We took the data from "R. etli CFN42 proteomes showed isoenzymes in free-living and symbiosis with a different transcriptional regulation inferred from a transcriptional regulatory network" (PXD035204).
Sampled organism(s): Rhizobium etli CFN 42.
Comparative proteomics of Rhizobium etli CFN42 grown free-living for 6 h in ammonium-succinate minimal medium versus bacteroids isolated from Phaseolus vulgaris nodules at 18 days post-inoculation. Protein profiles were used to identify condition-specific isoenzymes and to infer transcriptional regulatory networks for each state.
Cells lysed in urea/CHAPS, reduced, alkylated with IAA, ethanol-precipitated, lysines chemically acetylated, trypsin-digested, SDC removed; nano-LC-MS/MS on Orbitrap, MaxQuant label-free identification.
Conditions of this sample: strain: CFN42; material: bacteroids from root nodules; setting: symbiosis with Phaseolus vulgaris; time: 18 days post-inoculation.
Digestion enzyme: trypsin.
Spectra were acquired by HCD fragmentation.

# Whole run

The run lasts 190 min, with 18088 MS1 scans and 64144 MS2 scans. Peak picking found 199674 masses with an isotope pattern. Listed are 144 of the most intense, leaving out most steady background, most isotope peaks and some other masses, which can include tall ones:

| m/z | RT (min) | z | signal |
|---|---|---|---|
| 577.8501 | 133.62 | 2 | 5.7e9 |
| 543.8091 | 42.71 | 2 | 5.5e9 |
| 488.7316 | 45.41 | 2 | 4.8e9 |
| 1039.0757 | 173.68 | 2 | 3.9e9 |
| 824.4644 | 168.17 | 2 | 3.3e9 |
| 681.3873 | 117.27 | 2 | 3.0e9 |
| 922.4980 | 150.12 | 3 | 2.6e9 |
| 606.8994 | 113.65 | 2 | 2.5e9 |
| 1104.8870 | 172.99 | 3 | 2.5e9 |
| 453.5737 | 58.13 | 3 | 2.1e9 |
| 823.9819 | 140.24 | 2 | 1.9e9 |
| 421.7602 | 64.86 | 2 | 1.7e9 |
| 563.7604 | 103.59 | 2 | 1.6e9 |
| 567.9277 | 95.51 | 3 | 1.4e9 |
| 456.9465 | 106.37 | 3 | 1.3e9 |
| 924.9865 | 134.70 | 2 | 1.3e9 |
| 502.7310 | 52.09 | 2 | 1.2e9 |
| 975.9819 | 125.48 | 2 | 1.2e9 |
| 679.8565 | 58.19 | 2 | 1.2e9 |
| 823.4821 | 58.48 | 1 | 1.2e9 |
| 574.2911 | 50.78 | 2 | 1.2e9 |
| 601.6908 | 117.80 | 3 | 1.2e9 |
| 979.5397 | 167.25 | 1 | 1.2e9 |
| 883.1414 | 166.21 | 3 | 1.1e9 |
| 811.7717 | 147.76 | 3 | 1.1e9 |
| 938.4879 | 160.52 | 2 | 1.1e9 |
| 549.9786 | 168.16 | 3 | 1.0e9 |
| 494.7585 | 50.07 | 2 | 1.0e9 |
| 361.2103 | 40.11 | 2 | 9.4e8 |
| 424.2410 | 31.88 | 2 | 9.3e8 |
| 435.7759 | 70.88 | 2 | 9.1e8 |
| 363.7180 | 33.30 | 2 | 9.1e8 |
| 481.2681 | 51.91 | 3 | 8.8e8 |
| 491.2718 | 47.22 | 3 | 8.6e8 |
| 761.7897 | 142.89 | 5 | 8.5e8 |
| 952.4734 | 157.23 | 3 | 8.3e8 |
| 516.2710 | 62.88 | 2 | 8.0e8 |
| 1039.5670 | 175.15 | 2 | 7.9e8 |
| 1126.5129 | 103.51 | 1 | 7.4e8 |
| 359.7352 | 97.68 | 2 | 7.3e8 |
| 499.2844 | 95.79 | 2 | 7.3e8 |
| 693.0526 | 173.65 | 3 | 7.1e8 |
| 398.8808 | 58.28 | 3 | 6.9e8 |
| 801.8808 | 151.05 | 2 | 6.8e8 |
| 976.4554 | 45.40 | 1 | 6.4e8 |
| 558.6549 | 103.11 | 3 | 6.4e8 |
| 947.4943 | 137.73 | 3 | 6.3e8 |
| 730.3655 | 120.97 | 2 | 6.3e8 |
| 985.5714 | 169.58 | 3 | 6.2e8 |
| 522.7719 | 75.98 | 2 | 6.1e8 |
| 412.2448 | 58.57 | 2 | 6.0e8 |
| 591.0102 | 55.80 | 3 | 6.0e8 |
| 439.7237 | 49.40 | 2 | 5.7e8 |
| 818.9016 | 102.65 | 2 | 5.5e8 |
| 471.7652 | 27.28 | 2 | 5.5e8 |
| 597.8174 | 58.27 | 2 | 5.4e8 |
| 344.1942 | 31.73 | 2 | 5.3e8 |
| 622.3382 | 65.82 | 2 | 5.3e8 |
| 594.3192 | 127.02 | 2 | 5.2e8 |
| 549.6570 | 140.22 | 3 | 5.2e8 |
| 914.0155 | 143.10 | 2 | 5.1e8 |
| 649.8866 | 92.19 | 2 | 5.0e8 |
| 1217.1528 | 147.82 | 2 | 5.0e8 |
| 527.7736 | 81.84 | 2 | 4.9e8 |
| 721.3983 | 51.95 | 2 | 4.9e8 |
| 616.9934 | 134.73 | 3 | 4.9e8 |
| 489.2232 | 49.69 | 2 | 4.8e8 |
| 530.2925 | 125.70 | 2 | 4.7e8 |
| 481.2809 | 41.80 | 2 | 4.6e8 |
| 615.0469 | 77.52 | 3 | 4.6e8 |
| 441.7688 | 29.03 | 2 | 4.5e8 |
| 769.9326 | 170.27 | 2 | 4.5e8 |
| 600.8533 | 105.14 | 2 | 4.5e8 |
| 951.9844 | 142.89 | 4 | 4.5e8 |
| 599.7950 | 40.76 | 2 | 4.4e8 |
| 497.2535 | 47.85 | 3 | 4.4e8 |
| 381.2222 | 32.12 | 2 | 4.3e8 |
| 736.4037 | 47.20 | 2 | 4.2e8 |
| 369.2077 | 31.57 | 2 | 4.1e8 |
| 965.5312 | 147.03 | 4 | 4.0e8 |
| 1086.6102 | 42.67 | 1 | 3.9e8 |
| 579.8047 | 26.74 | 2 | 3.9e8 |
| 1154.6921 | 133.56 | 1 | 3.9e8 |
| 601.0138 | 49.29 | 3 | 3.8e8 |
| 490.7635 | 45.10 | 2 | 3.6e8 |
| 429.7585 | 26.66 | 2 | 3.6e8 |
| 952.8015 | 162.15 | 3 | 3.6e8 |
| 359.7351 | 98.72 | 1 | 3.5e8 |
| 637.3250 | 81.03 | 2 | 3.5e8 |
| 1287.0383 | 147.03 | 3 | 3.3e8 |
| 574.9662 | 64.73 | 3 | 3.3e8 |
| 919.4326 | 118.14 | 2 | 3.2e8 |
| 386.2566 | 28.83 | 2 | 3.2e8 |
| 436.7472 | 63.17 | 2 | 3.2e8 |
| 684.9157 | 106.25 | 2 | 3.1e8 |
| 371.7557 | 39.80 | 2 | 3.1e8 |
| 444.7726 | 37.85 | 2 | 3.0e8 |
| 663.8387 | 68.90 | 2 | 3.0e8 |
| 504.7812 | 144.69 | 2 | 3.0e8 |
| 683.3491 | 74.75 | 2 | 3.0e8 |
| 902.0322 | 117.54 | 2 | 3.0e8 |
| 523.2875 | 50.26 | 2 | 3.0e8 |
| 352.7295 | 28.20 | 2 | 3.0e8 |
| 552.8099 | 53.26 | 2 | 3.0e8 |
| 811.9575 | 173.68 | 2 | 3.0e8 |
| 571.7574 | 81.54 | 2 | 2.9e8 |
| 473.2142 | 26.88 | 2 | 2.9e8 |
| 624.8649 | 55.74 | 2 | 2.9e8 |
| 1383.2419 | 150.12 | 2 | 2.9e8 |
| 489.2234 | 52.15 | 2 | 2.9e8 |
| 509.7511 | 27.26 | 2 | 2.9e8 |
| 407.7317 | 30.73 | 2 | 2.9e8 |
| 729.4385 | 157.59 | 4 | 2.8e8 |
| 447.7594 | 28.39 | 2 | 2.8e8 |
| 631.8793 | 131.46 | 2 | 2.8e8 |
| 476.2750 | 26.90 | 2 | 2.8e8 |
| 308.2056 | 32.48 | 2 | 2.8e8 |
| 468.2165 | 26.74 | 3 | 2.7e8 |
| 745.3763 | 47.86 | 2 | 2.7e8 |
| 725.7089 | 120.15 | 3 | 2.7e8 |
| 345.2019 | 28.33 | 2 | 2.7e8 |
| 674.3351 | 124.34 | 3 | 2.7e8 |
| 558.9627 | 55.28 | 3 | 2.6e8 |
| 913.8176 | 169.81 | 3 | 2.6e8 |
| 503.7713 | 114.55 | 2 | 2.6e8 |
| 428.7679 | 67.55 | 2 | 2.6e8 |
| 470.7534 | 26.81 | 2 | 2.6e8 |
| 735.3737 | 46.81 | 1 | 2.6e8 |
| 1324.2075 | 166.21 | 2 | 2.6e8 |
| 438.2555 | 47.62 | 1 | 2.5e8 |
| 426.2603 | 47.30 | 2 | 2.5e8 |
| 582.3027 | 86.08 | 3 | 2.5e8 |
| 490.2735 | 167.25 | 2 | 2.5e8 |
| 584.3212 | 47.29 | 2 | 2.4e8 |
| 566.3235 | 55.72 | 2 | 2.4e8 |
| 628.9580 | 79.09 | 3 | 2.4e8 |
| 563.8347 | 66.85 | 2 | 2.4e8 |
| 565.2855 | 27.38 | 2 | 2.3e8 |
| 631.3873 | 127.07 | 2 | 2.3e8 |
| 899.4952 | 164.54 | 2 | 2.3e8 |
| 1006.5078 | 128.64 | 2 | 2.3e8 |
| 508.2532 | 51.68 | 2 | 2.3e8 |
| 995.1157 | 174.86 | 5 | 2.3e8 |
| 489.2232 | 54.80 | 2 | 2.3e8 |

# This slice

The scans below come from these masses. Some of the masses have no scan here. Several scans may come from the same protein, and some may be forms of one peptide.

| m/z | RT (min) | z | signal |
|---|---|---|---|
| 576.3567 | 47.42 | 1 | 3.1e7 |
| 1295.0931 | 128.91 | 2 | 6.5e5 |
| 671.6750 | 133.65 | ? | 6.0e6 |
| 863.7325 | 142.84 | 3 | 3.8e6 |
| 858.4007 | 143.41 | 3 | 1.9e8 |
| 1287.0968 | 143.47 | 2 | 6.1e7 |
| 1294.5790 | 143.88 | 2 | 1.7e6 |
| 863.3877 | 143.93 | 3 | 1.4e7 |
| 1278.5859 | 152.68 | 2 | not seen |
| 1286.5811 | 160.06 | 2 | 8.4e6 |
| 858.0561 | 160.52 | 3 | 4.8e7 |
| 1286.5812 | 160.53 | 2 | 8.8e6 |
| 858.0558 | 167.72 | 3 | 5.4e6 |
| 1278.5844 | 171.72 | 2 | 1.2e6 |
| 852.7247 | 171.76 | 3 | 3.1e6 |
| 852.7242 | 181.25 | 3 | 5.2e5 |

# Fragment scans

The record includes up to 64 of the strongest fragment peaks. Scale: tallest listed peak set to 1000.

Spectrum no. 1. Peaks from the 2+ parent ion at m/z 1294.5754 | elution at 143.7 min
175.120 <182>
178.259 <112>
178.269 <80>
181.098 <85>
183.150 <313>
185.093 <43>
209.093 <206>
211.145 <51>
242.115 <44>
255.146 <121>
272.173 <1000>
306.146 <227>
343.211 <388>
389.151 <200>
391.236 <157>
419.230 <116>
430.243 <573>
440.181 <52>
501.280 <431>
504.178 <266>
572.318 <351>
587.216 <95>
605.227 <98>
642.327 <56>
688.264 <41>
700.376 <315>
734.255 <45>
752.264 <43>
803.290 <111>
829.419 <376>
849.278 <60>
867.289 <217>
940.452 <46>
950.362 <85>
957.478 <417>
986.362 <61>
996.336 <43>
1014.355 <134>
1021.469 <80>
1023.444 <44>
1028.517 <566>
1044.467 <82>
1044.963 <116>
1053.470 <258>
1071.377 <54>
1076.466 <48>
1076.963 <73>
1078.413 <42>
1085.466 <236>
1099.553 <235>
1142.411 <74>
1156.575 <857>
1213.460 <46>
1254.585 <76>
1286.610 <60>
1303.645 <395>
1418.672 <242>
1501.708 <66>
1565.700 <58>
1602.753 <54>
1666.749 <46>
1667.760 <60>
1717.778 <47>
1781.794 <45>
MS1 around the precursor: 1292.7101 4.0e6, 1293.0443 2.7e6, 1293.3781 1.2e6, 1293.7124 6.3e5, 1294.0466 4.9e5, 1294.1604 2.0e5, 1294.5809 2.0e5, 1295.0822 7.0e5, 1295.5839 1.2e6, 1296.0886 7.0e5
Hits:
1. [-17.0265]-QPPLPSGM[+15.9949]DTM[+15.9949]DFGAAQEQAASAPR (0.99)
Source protein: Monophenol monooxygenase protein (RHE_PD00076, Q8KIL0)
Marked peaks:
| m/z | ion |
|---|---|
| 175.120 | y1 +R |
| 272.173 | y2 +P |
| 343.211 | y3 +A |
| 430.243 | y4 +S |
| 501.280 | y5 +A |
| 572.318 | y6 +A |
| 700.376 | y7 +Q |
| 829.419 | y8 +E |
| 957.478 | y9 +Q |
| 1028.517 | y10 +A |
| 1099.553 | y11 +A |
| 1156.575 | y12 +G |
| 1303.645 | y13 +F |
| 1418.672 | y14 +D |
| 1565.700 | y15 +M[+15.9949] |
| 1666.749 | y16 +T |
| 1781.794 | y17 +D |
| 1085.466 | y21++ |
| 209.093 | b2 +[-17.0265]-QP |
| 306.146 | b3 +P |
| 419.230 | b4 +L |
| 1023.444 | b10 |
| 255.146 | y2-NH3 |
| 940.452 | y9-NH3 |
| 1286.610 | y13-NH3 |
| 1501.708 | y15-CH4SO |
| 1602.753 | y16-CH4SO |
| 1717.778 | y17-CH4SO |
| 1053.470 | y21-CH4SO++ |
| 1076.466 | y21-H2O++ |
| 1076.963 | y21-NH3++ |
| 642.327 | b7-H2O |
| 181.098 | a2 |
| 391.236 | a4 |
| 183.150 | internal PL-CO |
| 185.093 | internal PS |
| 211.145 | internal PL |
| 242.115 | internal PSG |
| 389.151 | internal PSGM[+15.9949] |
| 504.178 | internal PSGM[+15.9949]D |
| 605.227 | internal PSGM[+15.9949]DT |
| 1667.760 | y16 M+1 |

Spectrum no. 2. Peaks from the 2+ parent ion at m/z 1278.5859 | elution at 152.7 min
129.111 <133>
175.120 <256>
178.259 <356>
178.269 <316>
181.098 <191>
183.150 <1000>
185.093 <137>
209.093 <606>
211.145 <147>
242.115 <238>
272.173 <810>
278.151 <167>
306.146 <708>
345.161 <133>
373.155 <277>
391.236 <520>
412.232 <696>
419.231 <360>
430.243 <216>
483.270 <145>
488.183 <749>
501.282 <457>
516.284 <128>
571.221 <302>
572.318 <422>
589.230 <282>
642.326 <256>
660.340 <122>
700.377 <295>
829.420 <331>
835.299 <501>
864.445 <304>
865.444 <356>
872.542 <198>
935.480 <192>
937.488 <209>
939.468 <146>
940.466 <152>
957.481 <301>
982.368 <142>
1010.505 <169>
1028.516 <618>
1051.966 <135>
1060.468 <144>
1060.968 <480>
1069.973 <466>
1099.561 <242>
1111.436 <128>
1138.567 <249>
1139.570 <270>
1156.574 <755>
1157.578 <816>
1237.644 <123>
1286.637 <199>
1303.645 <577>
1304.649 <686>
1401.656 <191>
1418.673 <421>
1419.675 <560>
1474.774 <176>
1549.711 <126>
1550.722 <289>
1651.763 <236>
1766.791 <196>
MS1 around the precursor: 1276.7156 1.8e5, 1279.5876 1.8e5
Compared with scan 1, the neutral mass is about 31.98 Da lighter. Recurring here: scan 1's y7, y8, y9, y10, y11, y12, y13 and y14.
Hits:
1. [-17.0265]-QPPLPSGMDTMDFGAAQEQAASAPR (0.99)
Source protein: Monophenol monooxygenase protein (RHE_PD00076, Q8KIL0)
Marked peaks:
| m/z | ion |
|---|---|
| 175.120 | y1 +R |
| 272.173 | y2 +P |
| 430.243 | y4 +SA |
| 501.282 | y5 +A |
| 572.318 | y6 +A |
| 700.377 | y7 +Q |
| 829.420 | y8 +E |
| 957.481 | y9 +Q |
| 1028.516 | y10 +A |
| 1099.561 | y11 +A |
| 1156.574 | y12 +G |
| 1303.645 | y13 +F |
| 1418.673 | y14 +D |
| 1549.711 | y15 +M |
| 209.093 | b2 +[-17.0265]-QP |
| 306.146 | b3 +P |
| 419.231 | b4 +L |
| 516.284 | b5 +P |
| 660.340 | b7 +SG |
| 412.232 | y4-H2O |
| 483.270 | y5-H2O |
| 939.468 | y9-H2O |
| 1010.505 | y10-H2O |
| 1138.567 | y12-H2O |
| 1401.656 | y14-NH3 |
| 1060.468 | y21-H2O++ |
| 1060.968 | y21-NH3++ |
| 642.326 | b7-H2O |
| 181.098 | a2 |
| 278.151 | a3 |
| 391.236 | a4 |
| 183.150 | internal PL-CO |
| 185.093 | internal PS |
| 211.145 | internal PL |
| 242.115 | internal PSG |
| 373.155 | internal PSGM |
| 488.183 | internal PSGMD |
| 589.230 | internal PSGMDT |
| 940.466 | y9-H2O M+1 |
| 1139.570 | y12-H2O M+1 |
| 1157.578 | y12 M+1 |
| 1304.649 | y13 M+1 |
| 1419.675 | y14 M+1 |

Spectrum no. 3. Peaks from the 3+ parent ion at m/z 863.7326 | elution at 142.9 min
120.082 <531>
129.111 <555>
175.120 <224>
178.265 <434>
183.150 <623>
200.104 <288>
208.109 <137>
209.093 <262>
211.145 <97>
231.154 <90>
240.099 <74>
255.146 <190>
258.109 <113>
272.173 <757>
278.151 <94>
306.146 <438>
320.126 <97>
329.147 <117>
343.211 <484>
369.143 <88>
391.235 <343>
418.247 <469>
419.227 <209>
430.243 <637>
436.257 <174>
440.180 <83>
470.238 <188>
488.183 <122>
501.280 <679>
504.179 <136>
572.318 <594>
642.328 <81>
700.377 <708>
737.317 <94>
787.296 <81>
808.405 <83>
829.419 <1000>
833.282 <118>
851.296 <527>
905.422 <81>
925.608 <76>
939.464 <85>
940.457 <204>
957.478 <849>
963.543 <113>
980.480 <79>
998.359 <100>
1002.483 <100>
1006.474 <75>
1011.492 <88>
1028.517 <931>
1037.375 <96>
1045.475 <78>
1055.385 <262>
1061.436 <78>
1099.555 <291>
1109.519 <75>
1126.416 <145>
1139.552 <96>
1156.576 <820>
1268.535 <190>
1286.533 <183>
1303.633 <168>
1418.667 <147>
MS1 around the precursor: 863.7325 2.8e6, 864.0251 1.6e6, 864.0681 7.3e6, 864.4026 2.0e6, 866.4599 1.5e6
Relative to scan 1, the neutral mass is about 1.04 Da heavier. The peaks in common include scan 1's y7, y8, y9, y10, y11, y12, y13 and y14.
Hits:
1. QPPLPSGMDTM[+15.9949]DFGAAQEQAASAPR (0.85)
2. QPPLPSGM[+15.9949]DTMDFGAAQEQAASAPR (0.10)
These differ only in where the modification sits.
Source protein: Monophenol monooxygenase protein (RHE_PD00076, Q8KIL0)
Marked peaks, assuming the first:
| m/z | ion |
|---|---|
| 175.120 | y1 +R |
| 272.173 | y2 +P |
| 343.211 | y3 +A |
| 430.243 | y4 +S |
| 501.280 | y5 +A |
| 572.318 | y6 +A |
| 700.377 | y7 +Q |
| 829.419 | y8 +E |
| 957.478 | y9 +Q |
| 1028.517 | y10 +A |
| 1099.555 | y11 +A |
| 1156.576 | y12 +G |
| 1303.633 | y13 +F |
| 1418.667 | y14 +D |
| 436.257 | b4 |
| 808.405 | b8 |
| 255.146 | y2-NH3 |
| 278.151 | y6-NH3++ |
| 939.464 | y9-H2O |
| 940.457 | y9-NH3 |
| 470.238 | y9-H2O++ |
| 1011.492 | y10-NH3 |
| 1139.552 | y12-NH3 |
| 208.109 | b2-H2O |
| 209.093 | b2-NH3 |
| 306.146 | b3-NH3 |
| 418.247 | b4-H2O |
| 419.227 | b4-NH3 |
| 905.422 | b9-H2O |
| 1006.474 | b10-H2O |
| 1268.535 | b12-H2O |
| 183.150 | internal PL-CO |
| 200.104 | internal AQ |
| 211.145 | internal PL |
| 240.099 | internal QE-H2O |
| 258.109 | internal QE |
| 320.126 | internal DFG |
| 329.147 | internal AQE |
| 488.183 | internal PSGMD |
| 120.082 | imm. F |

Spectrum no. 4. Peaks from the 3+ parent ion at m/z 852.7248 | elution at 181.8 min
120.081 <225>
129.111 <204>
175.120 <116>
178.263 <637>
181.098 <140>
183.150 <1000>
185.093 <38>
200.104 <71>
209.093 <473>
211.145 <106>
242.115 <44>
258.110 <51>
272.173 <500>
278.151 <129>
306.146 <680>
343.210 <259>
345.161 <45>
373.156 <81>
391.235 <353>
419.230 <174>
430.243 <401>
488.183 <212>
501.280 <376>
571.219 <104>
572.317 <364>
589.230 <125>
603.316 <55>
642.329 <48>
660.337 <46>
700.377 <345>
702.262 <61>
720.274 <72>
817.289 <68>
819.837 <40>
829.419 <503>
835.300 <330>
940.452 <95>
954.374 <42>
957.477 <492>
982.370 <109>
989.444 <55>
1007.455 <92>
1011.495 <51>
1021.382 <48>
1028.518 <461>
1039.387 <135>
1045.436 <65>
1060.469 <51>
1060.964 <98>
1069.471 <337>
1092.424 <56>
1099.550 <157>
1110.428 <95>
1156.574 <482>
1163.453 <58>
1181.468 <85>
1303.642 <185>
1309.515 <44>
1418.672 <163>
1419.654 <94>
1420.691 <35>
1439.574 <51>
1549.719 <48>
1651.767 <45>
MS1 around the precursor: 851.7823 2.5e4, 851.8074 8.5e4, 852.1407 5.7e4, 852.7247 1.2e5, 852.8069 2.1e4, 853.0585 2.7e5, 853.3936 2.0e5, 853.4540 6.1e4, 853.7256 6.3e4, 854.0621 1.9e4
The same neutral mass as scan 2, in a different charge state, but 29 min later. Shared peaks include that scan's y8, y9, y10, y11, y12, y13, y14 and y15.
Hits:
1. [-17.0265]-QPPLPSGMDTMDFGAAQEQAASAPR (0.99)
Source protein: Monophenol monooxygenase protein (RHE_PD00076, Q8KIL0)
Marked peaks:
| m/z | ion |
|---|---|
| 175.120 | y1 +R |
| 272.173 | y2 +P |
| 343.210 | y3 +A |
| 430.243 | y4 +S |
| 501.280 | y5 +A |
| 572.317 | y6 +A |
| 700.377 | y7 +Q |
| 829.419 | y8 +E |
| 957.477 | y9 +Q |
| 1028.518 | y10 +A |
| 1099.550 | y11 +A |
| 1156.574 | y12 +G |
| 1303.642 | y13 +F |
| 1418.672 | y14 +D |
| 1549.719 | y15 +M |
| 1069.471 | y21++ |
| 209.093 | b2 +[-17.0265]-QP |
| 306.146 | b3 +P |
| 419.230 | b4 +L |
| 603.316 | b6 +PS |
| 660.337 | b7 +G |
| 1007.455 | b10 +MDT |
| 940.452 | y9-NH3 |
| 1011.495 | y10-NH3 |
| 1060.469 | y21-H2O++ |
| 1060.964 | y21-NH3++ |
| 642.329 | b7-H2O |
| 989.444 | b10-H2O |
| 181.098 | a2 |
| 278.151 | a3 |
| 391.235 | a4 |
| 183.150 | internal PL-CO |
| 185.093 | internal PS |
| 200.104 | internal AQ |
| 211.145 | internal PL |
| 242.115 | internal PSG |
| 258.110 | internal QE |
| 373.156 | internal PSGM |
| 488.183 | internal PSGMD |
| 589.230 | internal PSGMDT |
| 120.081 | imm. F |

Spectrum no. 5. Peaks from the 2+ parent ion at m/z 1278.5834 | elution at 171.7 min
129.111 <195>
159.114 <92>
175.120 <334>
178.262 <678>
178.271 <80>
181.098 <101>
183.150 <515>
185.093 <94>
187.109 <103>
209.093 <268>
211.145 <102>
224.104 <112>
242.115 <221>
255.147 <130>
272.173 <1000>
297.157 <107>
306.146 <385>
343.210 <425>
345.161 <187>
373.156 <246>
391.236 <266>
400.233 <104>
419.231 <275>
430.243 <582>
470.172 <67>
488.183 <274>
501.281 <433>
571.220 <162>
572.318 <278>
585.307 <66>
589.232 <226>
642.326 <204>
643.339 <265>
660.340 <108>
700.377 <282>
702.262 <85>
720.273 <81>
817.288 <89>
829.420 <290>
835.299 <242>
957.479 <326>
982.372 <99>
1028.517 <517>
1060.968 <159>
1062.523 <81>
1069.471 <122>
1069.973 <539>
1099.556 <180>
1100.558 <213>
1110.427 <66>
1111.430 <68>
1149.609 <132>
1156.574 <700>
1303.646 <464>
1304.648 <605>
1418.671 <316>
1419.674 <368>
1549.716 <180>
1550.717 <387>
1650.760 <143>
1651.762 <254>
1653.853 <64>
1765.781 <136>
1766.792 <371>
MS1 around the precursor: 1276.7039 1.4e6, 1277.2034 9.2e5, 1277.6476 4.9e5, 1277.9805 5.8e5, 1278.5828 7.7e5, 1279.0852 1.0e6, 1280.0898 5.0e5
Same neutral mass as scan 4, in a different charge state, but 10 min earlier. The peaks in common include scan 4's y9, y10, y11, y12, y13, y14, y15 and y21++.
Hits:
1. [-17.0265]-QPPLPSGMDTMDFGAAQEQAASAPR (0.99)
Source protein: Monophenol monooxygenase protein (RHE_PD00076, Q8KIL0)
Marked peaks:
| m/z | ion |
|---|---|
| 175.120 | y1 +R |
| 272.173 | y2 +P |
| 343.210 | y3 +A |
| 430.243 | y4 +S |
| 501.281 | y5 +A |
| 572.318 | y6 +A |
| 700.377 | y7 +Q |
| 829.420 | y8 +E |
| 957.479 | y9 +Q |
| 1028.517 | y10 +A |
| 1099.556 | y11 +A |
| 1156.574 | y12 +G |
| 1303.646 | y13 +F |
| 1418.671 | y14 +D |
| 1549.716 | y15 +M |
| 1650.760 | y16 +T |
| 1765.781 | y17 +D |
| 1069.471 | y21++ |
| 209.093 | b2 +[-17.0265]-QP |
| 306.146 | b3 +P |
| 419.231 | b4 +L |
| 660.340 | b7 +PSG |
| 255.147 | y2-NH3 |
| 1060.968 | y21-NH3++ |
| 585.307 | b6-H2O |
| 642.326 | b7-H2O |
| 181.098 | a2 |
| 391.236 | a4 |
| 183.150 | internal PL-CO |
| 185.093 | internal PS |
| 211.145 | internal PL |
| 224.104 | internal PSG-H2O |
| 242.115 | internal PSG |
| 373.156 | internal PSGM |
| 488.183 | internal PSGMD |
| 589.232 | internal PSGMDT |
| 1100.558 | y11 M+1 |
| 1304.648 | y13 M+1 |
| 1419.674 | y14 M+1 |
| 1651.762 | y16 M+1 |

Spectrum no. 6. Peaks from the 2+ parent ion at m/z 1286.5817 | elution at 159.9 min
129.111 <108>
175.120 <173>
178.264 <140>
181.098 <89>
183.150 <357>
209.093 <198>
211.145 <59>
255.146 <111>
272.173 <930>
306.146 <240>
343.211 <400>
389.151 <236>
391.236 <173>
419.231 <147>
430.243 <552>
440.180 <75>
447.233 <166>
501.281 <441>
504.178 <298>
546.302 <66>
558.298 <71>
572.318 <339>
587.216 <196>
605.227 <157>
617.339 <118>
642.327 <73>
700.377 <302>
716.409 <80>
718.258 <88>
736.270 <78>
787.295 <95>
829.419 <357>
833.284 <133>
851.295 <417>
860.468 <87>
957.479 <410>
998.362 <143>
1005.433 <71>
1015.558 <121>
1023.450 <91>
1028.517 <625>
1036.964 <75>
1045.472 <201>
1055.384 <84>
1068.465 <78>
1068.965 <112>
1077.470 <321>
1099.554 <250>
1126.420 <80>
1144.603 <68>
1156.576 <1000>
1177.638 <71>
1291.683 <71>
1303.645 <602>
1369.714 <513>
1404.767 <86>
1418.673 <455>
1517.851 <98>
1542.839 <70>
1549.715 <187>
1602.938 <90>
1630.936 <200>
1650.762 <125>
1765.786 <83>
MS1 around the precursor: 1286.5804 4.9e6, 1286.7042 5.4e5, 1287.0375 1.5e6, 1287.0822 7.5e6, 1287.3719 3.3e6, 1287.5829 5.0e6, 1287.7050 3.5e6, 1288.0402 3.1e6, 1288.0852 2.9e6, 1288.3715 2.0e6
Relative to scan 1, this peptide measures about 15.99 Da lighter. Shared peaks include scan 1's y7, y8, y9, y10, y11, y12, y13 and y14. Moved by the same mass, divided by the ion's charge: that scan's y15 to 1549.715, y16 to 1650.762, y17 to 1765.786, y21++ to 1077.470.
Hits:
1. [-17.0265]-QPPLPSGM[+15.9949]DTMDFGAAQEQAASAPR (0.99)
Source protein: Monophenol monooxygenase protein (RHE_PD00076, Q8KIL0)
Marked peaks:
| m/z | ion |
|---|---|
| 175.120 | y1 +R |
| 272.173 | y2 +P |
| 343.211 | y3 +A |
| 430.243 | y4 +S |
| 501.281 | y5 +A |
| 572.318 | y6 +A |
| 700.377 | y7 +Q |
| 829.419 | y8 +E |
| 957.479 | y9 +Q |
| 1028.517 | y10 +A |
| 1099.554 | y11 +A |
| 1156.576 | y12 +G |
| 1303.645 | y13 +F |
| 1418.673 | y14 +D |
| 1549.715 | y15 +M |
| 1650.762 | y16 +T |
| 1765.786 | y17 +D |
| 1077.470 | y21++ |
| 209.093 | b2 +[-17.0265]-QP |
| 306.146 | b3 +P |
| 419.231 | b4 +L |
| 1023.450 | b10 |
| 255.146 | y2-NH3 |
| 1045.472 | y21-CH4SO++ |
| 1068.465 | y21-H2O++ |
| 1068.965 | y21-NH3++ |
| 642.327 | b7-H2O |
| 1005.433 | b10-H2O |
| 181.098 | a2 |
| 391.236 | a4 |
| 183.150 | internal PL-CO |
| 211.145 | internal PL |
| 389.151 | internal PSGM[+15.9949] |
| 504.178 | internal PSGM[+15.9949]D |
| 605.227 | internal PSGM[+15.9949]DT |

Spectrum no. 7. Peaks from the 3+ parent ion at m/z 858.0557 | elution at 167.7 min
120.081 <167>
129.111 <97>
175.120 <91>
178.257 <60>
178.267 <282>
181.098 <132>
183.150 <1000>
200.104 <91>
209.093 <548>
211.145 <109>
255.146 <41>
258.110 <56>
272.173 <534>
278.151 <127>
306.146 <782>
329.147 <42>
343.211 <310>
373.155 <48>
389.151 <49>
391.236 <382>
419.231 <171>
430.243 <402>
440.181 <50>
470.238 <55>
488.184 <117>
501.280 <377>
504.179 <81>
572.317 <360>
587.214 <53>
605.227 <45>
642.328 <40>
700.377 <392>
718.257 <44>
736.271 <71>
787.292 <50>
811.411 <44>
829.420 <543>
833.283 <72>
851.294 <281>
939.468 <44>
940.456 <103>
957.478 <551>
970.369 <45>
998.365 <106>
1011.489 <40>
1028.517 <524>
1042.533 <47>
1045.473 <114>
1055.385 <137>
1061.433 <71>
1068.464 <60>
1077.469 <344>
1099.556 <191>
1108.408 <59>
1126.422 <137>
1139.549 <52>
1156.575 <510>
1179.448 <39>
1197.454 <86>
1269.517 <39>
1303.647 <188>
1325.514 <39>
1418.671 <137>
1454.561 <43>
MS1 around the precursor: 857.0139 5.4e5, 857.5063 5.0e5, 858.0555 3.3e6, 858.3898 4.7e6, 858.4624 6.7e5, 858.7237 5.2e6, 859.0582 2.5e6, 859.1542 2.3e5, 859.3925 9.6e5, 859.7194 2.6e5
The same neutral mass as scan 6, at another charge, but 8 min later. Recurring here: that scan's y8, y9, y10, y11, y12, y13, y14 and y21++.
Hits:
1. [-17.0265]-QPPLPSGM[+15.9949]DTMDFGAAQEQAASAPR (0.50)
2. [-17.0265]-QPPLPSGMDTM[+15.9949]DFGAAQEQAASAPR (0.45)
These differ only in where the modification sits.
Source protein: Monophenol monooxygenase protein (RHE_PD00076, Q8KIL0)
Marked peaks, assuming the first:
| m/z | ion |
|---|---|
| 175.120 | y1 +R |
| 272.173 | y2 +P |
| 343.211 | y3 +A |
| 430.243 | y4 +S |
| 501.280 | y5 +A |
| 572.317 | y6 +A |
| 700.377 | y7 +Q |
| 829.420 | y8 +E |
| 957.478 | y9 +Q |
| 1028.517 | y10 +A |
| 1099.556 | y11 +A |
| 1156.575 | y12 +G |
| 1303.647 | y13 +F |
| 1418.671 | y14 +D |
| 1077.469 | y21++ |
| 209.093 | b2 +[-17.0265]-QP |
| 306.146 | b3 +P |
| 419.231 | b4 +L |
| 1269.517 | b12 |
| 255.146 | y2-NH3 |
| 811.411 | y8-H2O |
| 939.468 | y9-H2O |
| 940.456 | y9-NH3 |
| 470.238 | y9-H2O++ |
| 1011.489 | y10-NH3 |
| 1139.549 | y12-NH3 |
| 1045.473 | y21-CH4SO++ |
| 1068.464 | y21-H2O++ |
| 642.328 | b7-H2O |
| 181.098 | a2 |
| 278.151 | a3 |
| 391.236 | a4 |
| 183.150 | internal PL-CO |
| 200.104 | internal AQ |
| 211.145 | internal PL |
| 258.110 | internal QE |
| 329.147 | internal AQE |
| 389.151 | internal PSGM[+15.9949] |
| 504.179 | internal PSGM[+15.9949]D |
| 605.227 | internal PSGM[+15.9949]DT |
| 120.081 | imm. F |

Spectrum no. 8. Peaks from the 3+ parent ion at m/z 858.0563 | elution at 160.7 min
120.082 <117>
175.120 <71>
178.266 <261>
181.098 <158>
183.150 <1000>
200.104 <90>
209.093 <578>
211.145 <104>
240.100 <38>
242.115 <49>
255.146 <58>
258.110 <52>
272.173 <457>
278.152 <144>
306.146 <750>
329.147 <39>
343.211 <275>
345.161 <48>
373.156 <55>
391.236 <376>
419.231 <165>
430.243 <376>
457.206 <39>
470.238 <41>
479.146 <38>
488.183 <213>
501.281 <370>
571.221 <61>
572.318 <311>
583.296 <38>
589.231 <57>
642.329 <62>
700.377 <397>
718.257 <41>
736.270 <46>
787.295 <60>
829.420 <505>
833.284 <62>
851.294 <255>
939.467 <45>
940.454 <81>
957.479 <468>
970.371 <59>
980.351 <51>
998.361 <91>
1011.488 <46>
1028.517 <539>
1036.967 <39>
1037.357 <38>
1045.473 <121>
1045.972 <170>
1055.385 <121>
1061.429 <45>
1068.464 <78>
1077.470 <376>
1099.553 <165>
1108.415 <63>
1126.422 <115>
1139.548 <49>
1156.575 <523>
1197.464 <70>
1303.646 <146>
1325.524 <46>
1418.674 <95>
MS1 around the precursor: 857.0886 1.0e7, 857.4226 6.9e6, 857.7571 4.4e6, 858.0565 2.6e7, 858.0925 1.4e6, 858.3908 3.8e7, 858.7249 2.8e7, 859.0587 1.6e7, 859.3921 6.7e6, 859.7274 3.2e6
The same neutral mass as scan 6, in a different charge state. A modification may sit on another residue here, which would move the fragments between the two sites. Shared peaks include scan 6's y8, y9, y10, y11, y12, y13, y14 and y21++.
Hits:
1. [-17.0265]-QPPLPSGMDTM[+15.9949]DFGAAQEQAASAPR (0.55)
2. [-17.0265]-QPPLPSGM[+15.9949]DTMDFGAAQEQAASAPR (0.45)
These differ only in where the modification sits.
Source protein: Monophenol monooxygenase protein (RHE_PD00076, Q8KIL0)
Marked peaks, assuming the first:
| m/z | ion |
|---|---|
| 175.120 | y1 +R |
| 272.173 | y2 +P |
| 343.211 | y3 +A |
| 430.243 | y4 +S |
| 501.281 | y5 +A |
| 572.318 | y6 +A |
| 700.377 | y7 +Q |
| 829.420 | y8 +E |
| 957.479 | y9 +Q |
| 1028.517 | y10 +A |
| 1099.553 | y11 +A |
| 1156.575 | y12 +G |
| 1303.646 | y13 +F |
| 1418.674 | y14 +D |
| 1077.470 | y21++ |
| 209.093 | b2 +[-17.0265]-QP |
| 306.146 | b3 +P |
| 419.231 | b4 +L |
| 255.146 | y2-NH3 |
| 939.467 | y9-H2O |
| 940.454 | y9-NH3 |
| 470.238 | y9-H2O++ |
| 1011.488 | y10-NH3 |
| 1139.548 | y12-NH3 |
| 1045.473 | y21-CH4SO++ |
| 1068.464 | y21-H2O++ |
| 642.329 | b7-H2O |
| 181.098 | a2 |
| 278.152 | a3 |
| 391.236 | a4 |
| 183.150 | internal PL-CO |
| 200.104 | internal AQ |
| 211.145 | internal PL |
| 240.100 | internal QE-H2O |
| 242.115 | internal PSG |
| 258.110 | internal QE |
| 329.147 | internal AQE |
| 373.156 | internal PSGM |
| 457.206 | internal AQEQ |
| 479.146 | internal DTM[+15.9949]D |
| 488.183 | internal PSGMD |
| 583.296 | internal PLPSGM |
| 589.231 | internal PSGMDT |
| 120.082 | imm. F |
| 1045.972 | y21-CH4SO++ M+1 |

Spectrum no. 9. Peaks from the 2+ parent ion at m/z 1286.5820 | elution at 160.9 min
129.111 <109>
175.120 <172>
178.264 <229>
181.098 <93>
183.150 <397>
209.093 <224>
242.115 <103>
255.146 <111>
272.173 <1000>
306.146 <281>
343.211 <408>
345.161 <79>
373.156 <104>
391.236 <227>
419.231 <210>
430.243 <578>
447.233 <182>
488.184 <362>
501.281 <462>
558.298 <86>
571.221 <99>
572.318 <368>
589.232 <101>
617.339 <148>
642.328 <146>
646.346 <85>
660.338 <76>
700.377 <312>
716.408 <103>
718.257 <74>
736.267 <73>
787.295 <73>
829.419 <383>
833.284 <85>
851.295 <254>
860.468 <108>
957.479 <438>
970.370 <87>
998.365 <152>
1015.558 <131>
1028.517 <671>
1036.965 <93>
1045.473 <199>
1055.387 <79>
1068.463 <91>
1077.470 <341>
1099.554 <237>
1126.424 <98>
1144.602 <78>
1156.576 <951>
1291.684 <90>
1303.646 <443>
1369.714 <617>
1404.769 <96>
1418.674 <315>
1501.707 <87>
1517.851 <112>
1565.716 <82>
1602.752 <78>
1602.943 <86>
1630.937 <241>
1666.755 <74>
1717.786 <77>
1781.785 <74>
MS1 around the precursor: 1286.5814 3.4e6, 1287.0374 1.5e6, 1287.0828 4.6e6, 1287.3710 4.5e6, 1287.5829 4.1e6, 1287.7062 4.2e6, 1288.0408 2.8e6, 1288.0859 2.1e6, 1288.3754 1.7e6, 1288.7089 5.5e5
Same precursor as scan 6. A modification may sit on another residue here, which would move the fragments between the two sites. Shared peaks include that scan's y8, y9, y10, y11, y12, y13, y14 and y21++.
Hits:
1. [-17.0265]-QPPLPSGMDTM[+15.9949]DFGAAQEQAASAPR (0.99)
Source protein: Monophenol monooxygenase protein (RHE_PD00076, Q8KIL0)
Marked peaks:
| m/z | ion |
|---|---|
| 175.120 | y1 +R |
| 272.173 | y2 +P |
| 343.211 | y3 +A |
| 430.243 | y4 +S |
| 501.281 | y5 +A |
| 572.318 | y6 +A |
| 700.377 | y7 +Q |
| 829.419 | y8 +E |
| 957.479 | y9 +Q |
| 1028.517 | y10 +A |
| 1099.554 | y11 +A |
| 1156.576 | y12 +G |
| 1303.646 | y13 +F |
| 1418.674 | y14 +D |
| 1565.716 | y15 +M[+15.9949] |
| 1666.755 | y16 +T |
| 1781.785 | y17 +D |
| 1077.470 | y21++ |
| 209.093 | b2 +[-17.0265]-QP |
| 306.146 | b3 +P |
| 419.231 | b4 +L |
| 660.338 | b7 +PSG |
| 255.146 | y2-NH3 |
| 1501.707 | y15-CH4SO |
| 1602.752 | y16-CH4SO |
| 1717.786 | y17-CH4SO |
| 1045.473 | y21-CH4SO++ |
| 1068.463 | y21-H2O++ |
| 642.328 | b7-H2O |
| 181.098 | a2 |
| 391.236 | a4 |
| 242.115 | internal PSG |
| 373.156 | internal PSGM |
| 488.184 | internal PSGMD |
| 589.232 | internal PSGMDT |

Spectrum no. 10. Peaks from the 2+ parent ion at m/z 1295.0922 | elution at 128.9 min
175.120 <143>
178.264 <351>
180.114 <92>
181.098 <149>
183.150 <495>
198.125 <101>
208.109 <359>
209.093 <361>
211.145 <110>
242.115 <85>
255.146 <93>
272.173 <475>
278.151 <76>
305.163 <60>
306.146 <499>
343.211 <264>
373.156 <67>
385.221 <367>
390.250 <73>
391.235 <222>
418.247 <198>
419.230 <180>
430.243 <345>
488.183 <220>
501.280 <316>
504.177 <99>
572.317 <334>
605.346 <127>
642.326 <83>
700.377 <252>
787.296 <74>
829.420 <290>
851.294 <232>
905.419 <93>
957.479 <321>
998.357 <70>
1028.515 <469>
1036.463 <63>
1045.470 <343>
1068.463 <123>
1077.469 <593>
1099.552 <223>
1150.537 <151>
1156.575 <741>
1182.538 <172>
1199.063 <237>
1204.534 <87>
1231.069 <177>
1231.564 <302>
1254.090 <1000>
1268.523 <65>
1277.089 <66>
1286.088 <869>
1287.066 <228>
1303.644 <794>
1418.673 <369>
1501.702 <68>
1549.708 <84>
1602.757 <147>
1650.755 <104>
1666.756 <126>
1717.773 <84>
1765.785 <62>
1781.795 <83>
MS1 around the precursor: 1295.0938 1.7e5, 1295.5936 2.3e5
The same neutral mass as scan 3, in a different charge state, but 14 min earlier. A modification may sit on another residue here, which would move the fragments between the two sites. Shared peaks include that scan's y7, y8, y9, y10, y11, y12, y13 and y14.
Hits:
1. QPPLPSGM[+15.9949]DTMDFGAAQEQAASAPR (0.55)
2. QPPLPSGMDTM[+15.9949]DFGAAQEQAASAPR (0.45)
These differ only in where the modification sits.
Source protein: Monophenol monooxygenase protein (RHE_PD00076, Q8KIL0)
Marked peaks, assuming the first:
| m/z | ion |
|---|---|
| 175.120 | y1 +R |
| 272.173 | y2 +P |
| 343.211 | y3 +A |
| 430.243 | y4 +S |
| 501.280 | y5 +A |
| 572.317 | y6 +A |
| 700.377 | y7 +Q |
| 829.420 | y8 +E |
| 957.479 | y9 +Q |
| 1028.515 | y10 +A |
| 1099.552 | y11 +A |
| 1156.575 | y12 +G |
| 1303.644 | y13 +F |
| 1418.673 | y14 +D |
| 1549.708 | y15 +M |
| 1650.755 | y16 +T |
| 1765.785 | y17 +D |
| 1077.469 | y21++ |
| 1182.538 | y23++ +PL |
| 1231.069 | y24++ +P |
| 255.146 | y2-NH3 |
| 1045.470 | y21-CH4SO++ |
| 1068.463 | y21-H2O++ |
| 1150.537 | y23-CH4SO++ |
| 1199.063 | y24-CH4SO++ |
| 208.109 | b2-H2O |
| 209.093 | b2-NH3 |
| 305.163 | b3-H2O |
| 306.146 | b3-NH3 |
| 418.247 | b4-H2O |
| 419.230 | b4-NH3 |
| 1268.523 | b12-H2O |
| 198.125 | a2 |
| 1286.088 | p-H2O++ |
| 183.150 | internal PL-CO |
| 211.145 | internal PL |
| 242.115 | internal PSG |
| 504.177 | internal PSGM[+15.9949]D |
| 1231.564 | y24++ M+1 |

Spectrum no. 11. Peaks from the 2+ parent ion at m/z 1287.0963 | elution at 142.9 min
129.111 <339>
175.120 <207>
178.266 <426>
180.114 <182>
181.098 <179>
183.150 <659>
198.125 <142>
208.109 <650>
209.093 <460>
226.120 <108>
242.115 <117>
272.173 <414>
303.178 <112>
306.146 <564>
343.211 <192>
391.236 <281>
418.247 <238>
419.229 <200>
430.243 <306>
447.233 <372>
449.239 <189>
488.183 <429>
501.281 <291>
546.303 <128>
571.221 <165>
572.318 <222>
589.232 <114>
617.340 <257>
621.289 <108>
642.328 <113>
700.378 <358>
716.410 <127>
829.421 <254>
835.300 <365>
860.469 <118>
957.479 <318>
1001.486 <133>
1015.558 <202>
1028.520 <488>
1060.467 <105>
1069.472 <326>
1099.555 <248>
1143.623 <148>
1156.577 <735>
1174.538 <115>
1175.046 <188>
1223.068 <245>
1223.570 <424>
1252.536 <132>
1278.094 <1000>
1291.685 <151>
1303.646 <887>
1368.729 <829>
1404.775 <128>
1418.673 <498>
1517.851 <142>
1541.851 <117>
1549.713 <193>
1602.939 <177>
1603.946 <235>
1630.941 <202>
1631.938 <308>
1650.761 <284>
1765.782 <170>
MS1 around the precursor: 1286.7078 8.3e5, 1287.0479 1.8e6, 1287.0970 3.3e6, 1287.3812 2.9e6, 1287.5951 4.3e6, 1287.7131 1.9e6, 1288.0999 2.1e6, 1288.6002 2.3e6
Against scan 3, this peptide measures about 16.00 Da lighter. Shared peaks include that scan's y7, y8, y9, y10, y11, y12, y13 and y14.
Hits:
1. QPPLPSGMDTMDFGAAQEQAASAPR (0.99)
Source protein: Monophenol monooxygenase protein (RHE_PD00076, Q8KIL0)
Marked peaks:
| m/z | ion |
|---|---|
| 175.120 | y1 +R |
| 272.173 | y2 +P |
| 343.211 | y3 +A |
| 430.243 | y4 +S |
| 501.281 | y5 +A |
| 572.318 | y6 +A |
| 700.378 | y7 +Q |
| 829.421 | y8 +E |
| 957.479 | y9 +Q |
| 1028.520 | y10 +A |
| 1099.555 | y11 +A |
| 1156.577 | y12 +G |
| 1303.646 | y13 +F |
| 1418.673 | y14 +D |
| 1549.713 | y15 +M |
| 1650.761 | y16 +T |
| 1765.782 | y17 +D |
| 1069.472 | y21++ |
| 1174.538 | y23++ +PL |
| 1223.068 | y24++ +P |
| 226.120 | b2 +QP |
| 1060.467 | y21-H2O++ |
| 208.109 | b2-H2O |
| 209.093 | b2-NH3 |
| 306.146 | b3-NH3 |
| 418.247 | b4-H2O |
| 419.229 | b4-NH3 |
| 1252.536 | b12-H2O |
| 198.125 | a2 |
| 1278.094 | p-H2O++ |
| 242.115 | internal PSG |
| 488.183 | internal PSGMD |
| 589.232 | internal PSGMDT |
| 1175.046 | y23++ M+1 |
| 1223.570 | y24++ M+1 |

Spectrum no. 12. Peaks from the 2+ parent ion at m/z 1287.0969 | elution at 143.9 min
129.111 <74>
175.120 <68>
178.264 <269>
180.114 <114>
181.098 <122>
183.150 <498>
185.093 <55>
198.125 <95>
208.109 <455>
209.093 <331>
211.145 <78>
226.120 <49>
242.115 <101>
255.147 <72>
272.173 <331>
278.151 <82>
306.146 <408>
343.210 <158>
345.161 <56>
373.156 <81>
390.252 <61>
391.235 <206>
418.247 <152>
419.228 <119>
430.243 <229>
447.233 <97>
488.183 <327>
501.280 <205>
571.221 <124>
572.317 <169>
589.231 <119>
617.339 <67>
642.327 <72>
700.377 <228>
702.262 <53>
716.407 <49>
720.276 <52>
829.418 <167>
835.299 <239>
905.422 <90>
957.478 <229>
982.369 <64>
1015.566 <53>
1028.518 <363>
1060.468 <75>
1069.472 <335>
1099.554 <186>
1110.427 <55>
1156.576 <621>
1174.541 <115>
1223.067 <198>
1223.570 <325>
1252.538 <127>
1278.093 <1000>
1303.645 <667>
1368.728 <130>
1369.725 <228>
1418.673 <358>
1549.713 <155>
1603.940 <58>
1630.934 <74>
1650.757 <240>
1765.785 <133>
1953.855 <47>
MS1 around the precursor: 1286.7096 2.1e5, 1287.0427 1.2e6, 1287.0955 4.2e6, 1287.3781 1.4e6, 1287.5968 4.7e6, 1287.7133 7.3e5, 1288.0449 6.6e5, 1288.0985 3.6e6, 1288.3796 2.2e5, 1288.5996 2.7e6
Same precursor as scan 11. Shared peaks include scan 11's y13, y14, y15, y16, y17, y21++, y23++ and y24++.
Hits:
1. QPPLPSGMDTMDFGAAQEQAASAPR (0.99)
Source protein: Monophenol monooxygenase protein (RHE_PD00076, Q8KIL0)
Marked peaks:
| m/z | ion |
|---|---|
| 175.120 | y1 +R |
| 272.173 | y2 +P |
| 343.210 | y3 +A |
| 430.243 | y4 +S |
| 501.280 | y5 +A |
| 572.317 | y6 +A |
| 700.377 | y7 +Q |
| 829.418 | y8 +E |
| 957.478 | y9 +Q |
| 1028.518 | y10 +A |
| 1099.554 | y11 +A |
| 1156.576 | y12 +G |
| 1303.645 | y13 +F |
| 1418.673 | y14 +D |
| 1549.713 | y15 +M |
| 1650.757 | y16 +T |
| 1765.785 | y17 +D |
| 1953.855 | y19 +GM |
| 1069.472 | y21++ +PS |
| 1174.541 | y23++ +PL |
| 1223.067 | y24++ +P |
| 226.120 | b2 +QP |
| 255.147 | y2-NH3 |
| 1060.468 | y21-H2O++ |
| 208.109 | b2-H2O |
| 209.093 | b2-NH3 |
| 306.146 | b3-NH3 |
| 418.247 | b4-H2O |
| 419.228 | b4-NH3 |
| 905.422 | b9-H2O |
| 1252.538 | b12-H2O |
| 198.125 | a2 |
| 1278.093 | p-H2O++ |
| 183.150 | internal PL-CO |
| 185.093 | internal PS |
| 211.145 | internal PL |
| 242.115 | internal PSG |
| 373.156 | internal PSGM |
| 488.183 | internal PSGMD |
| 589.231 | internal PSGMDT |
| 1223.570 | y24++ M+1 |

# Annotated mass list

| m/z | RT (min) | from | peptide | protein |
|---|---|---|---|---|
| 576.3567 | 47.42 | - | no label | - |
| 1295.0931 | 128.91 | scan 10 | QPPLPSGM[+15.9949]DTMDFGAAQEQAASAPR (site uncertain) | Monophenol monooxygenase protein (Q8KIL0) |
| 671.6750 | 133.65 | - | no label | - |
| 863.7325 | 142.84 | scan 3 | QPPLPSGMDTM[+15.9949]DFGAAQEQAASAPR (site uncertain) | Monophenol monooxygenase protein (Q8KIL0) |
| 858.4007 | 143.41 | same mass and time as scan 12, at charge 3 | QPPLPSGMDTMDFGAAQEQAASAPR | Monophenol monooxygenase protein (Q8KIL0) |
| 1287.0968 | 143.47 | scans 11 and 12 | QPPLPSGMDTMDFGAAQEQAASAPR | Monophenol monooxygenase protein (Q8KIL0) |
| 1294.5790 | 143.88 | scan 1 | [-17.0265]-QPPLPSGM[+15.9949]DTM[+15.9949]DFGAAQEQAASAPR | Monophenol monooxygenase protein (Q8KIL0) |
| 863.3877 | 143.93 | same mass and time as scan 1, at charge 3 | [-17.0265]-QPPLPSGM[+15.9949]DTM[+15.9949]DFGAAQEQAASAPR | Monophenol monooxygenase protein (Q8KIL0) |
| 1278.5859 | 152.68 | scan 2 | [-17.0265]-QPPLPSGMDTMDFGAAQEQAASAPR | Monophenol monooxygenase protein (Q8KIL0) |
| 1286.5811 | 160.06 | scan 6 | [-17.0265]-QPPLPSGM[+15.9949]DTMDFGAAQEQAASAPR | Monophenol monooxygenase protein (Q8KIL0) |
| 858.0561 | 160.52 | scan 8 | [-17.0265]-QPPLPSGMDTM[+15.9949]DFGAAQEQAASAPR (site uncertain) | Monophenol monooxygenase protein (Q8KIL0) |
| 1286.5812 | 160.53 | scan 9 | [-17.0265]-QPPLPSGMDTM[+15.9949]DFGAAQEQAASAPR | Monophenol monooxygenase protein (Q8KIL0) |
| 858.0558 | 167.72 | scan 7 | [-17.0265]-QPPLPSGM[+15.9949]DTMDFGAAQEQAASAPR (site uncertain) | Monophenol monooxygenase protein (Q8KIL0) |
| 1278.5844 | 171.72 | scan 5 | [-17.0265]-QPPLPSGMDTMDFGAAQEQAASAPR | Monophenol monooxygenase protein (Q8KIL0) |
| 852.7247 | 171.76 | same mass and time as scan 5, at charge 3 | [-17.0265]-QPPLPSGMDTMDFGAAQEQAASAPR | Monophenol monooxygenase protein (Q8KIL0) |
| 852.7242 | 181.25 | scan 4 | [-17.0265]-QPPLPSGMDTMDFGAAQEQAASAPR | Monophenol monooxygenase protein (Q8KIL0) |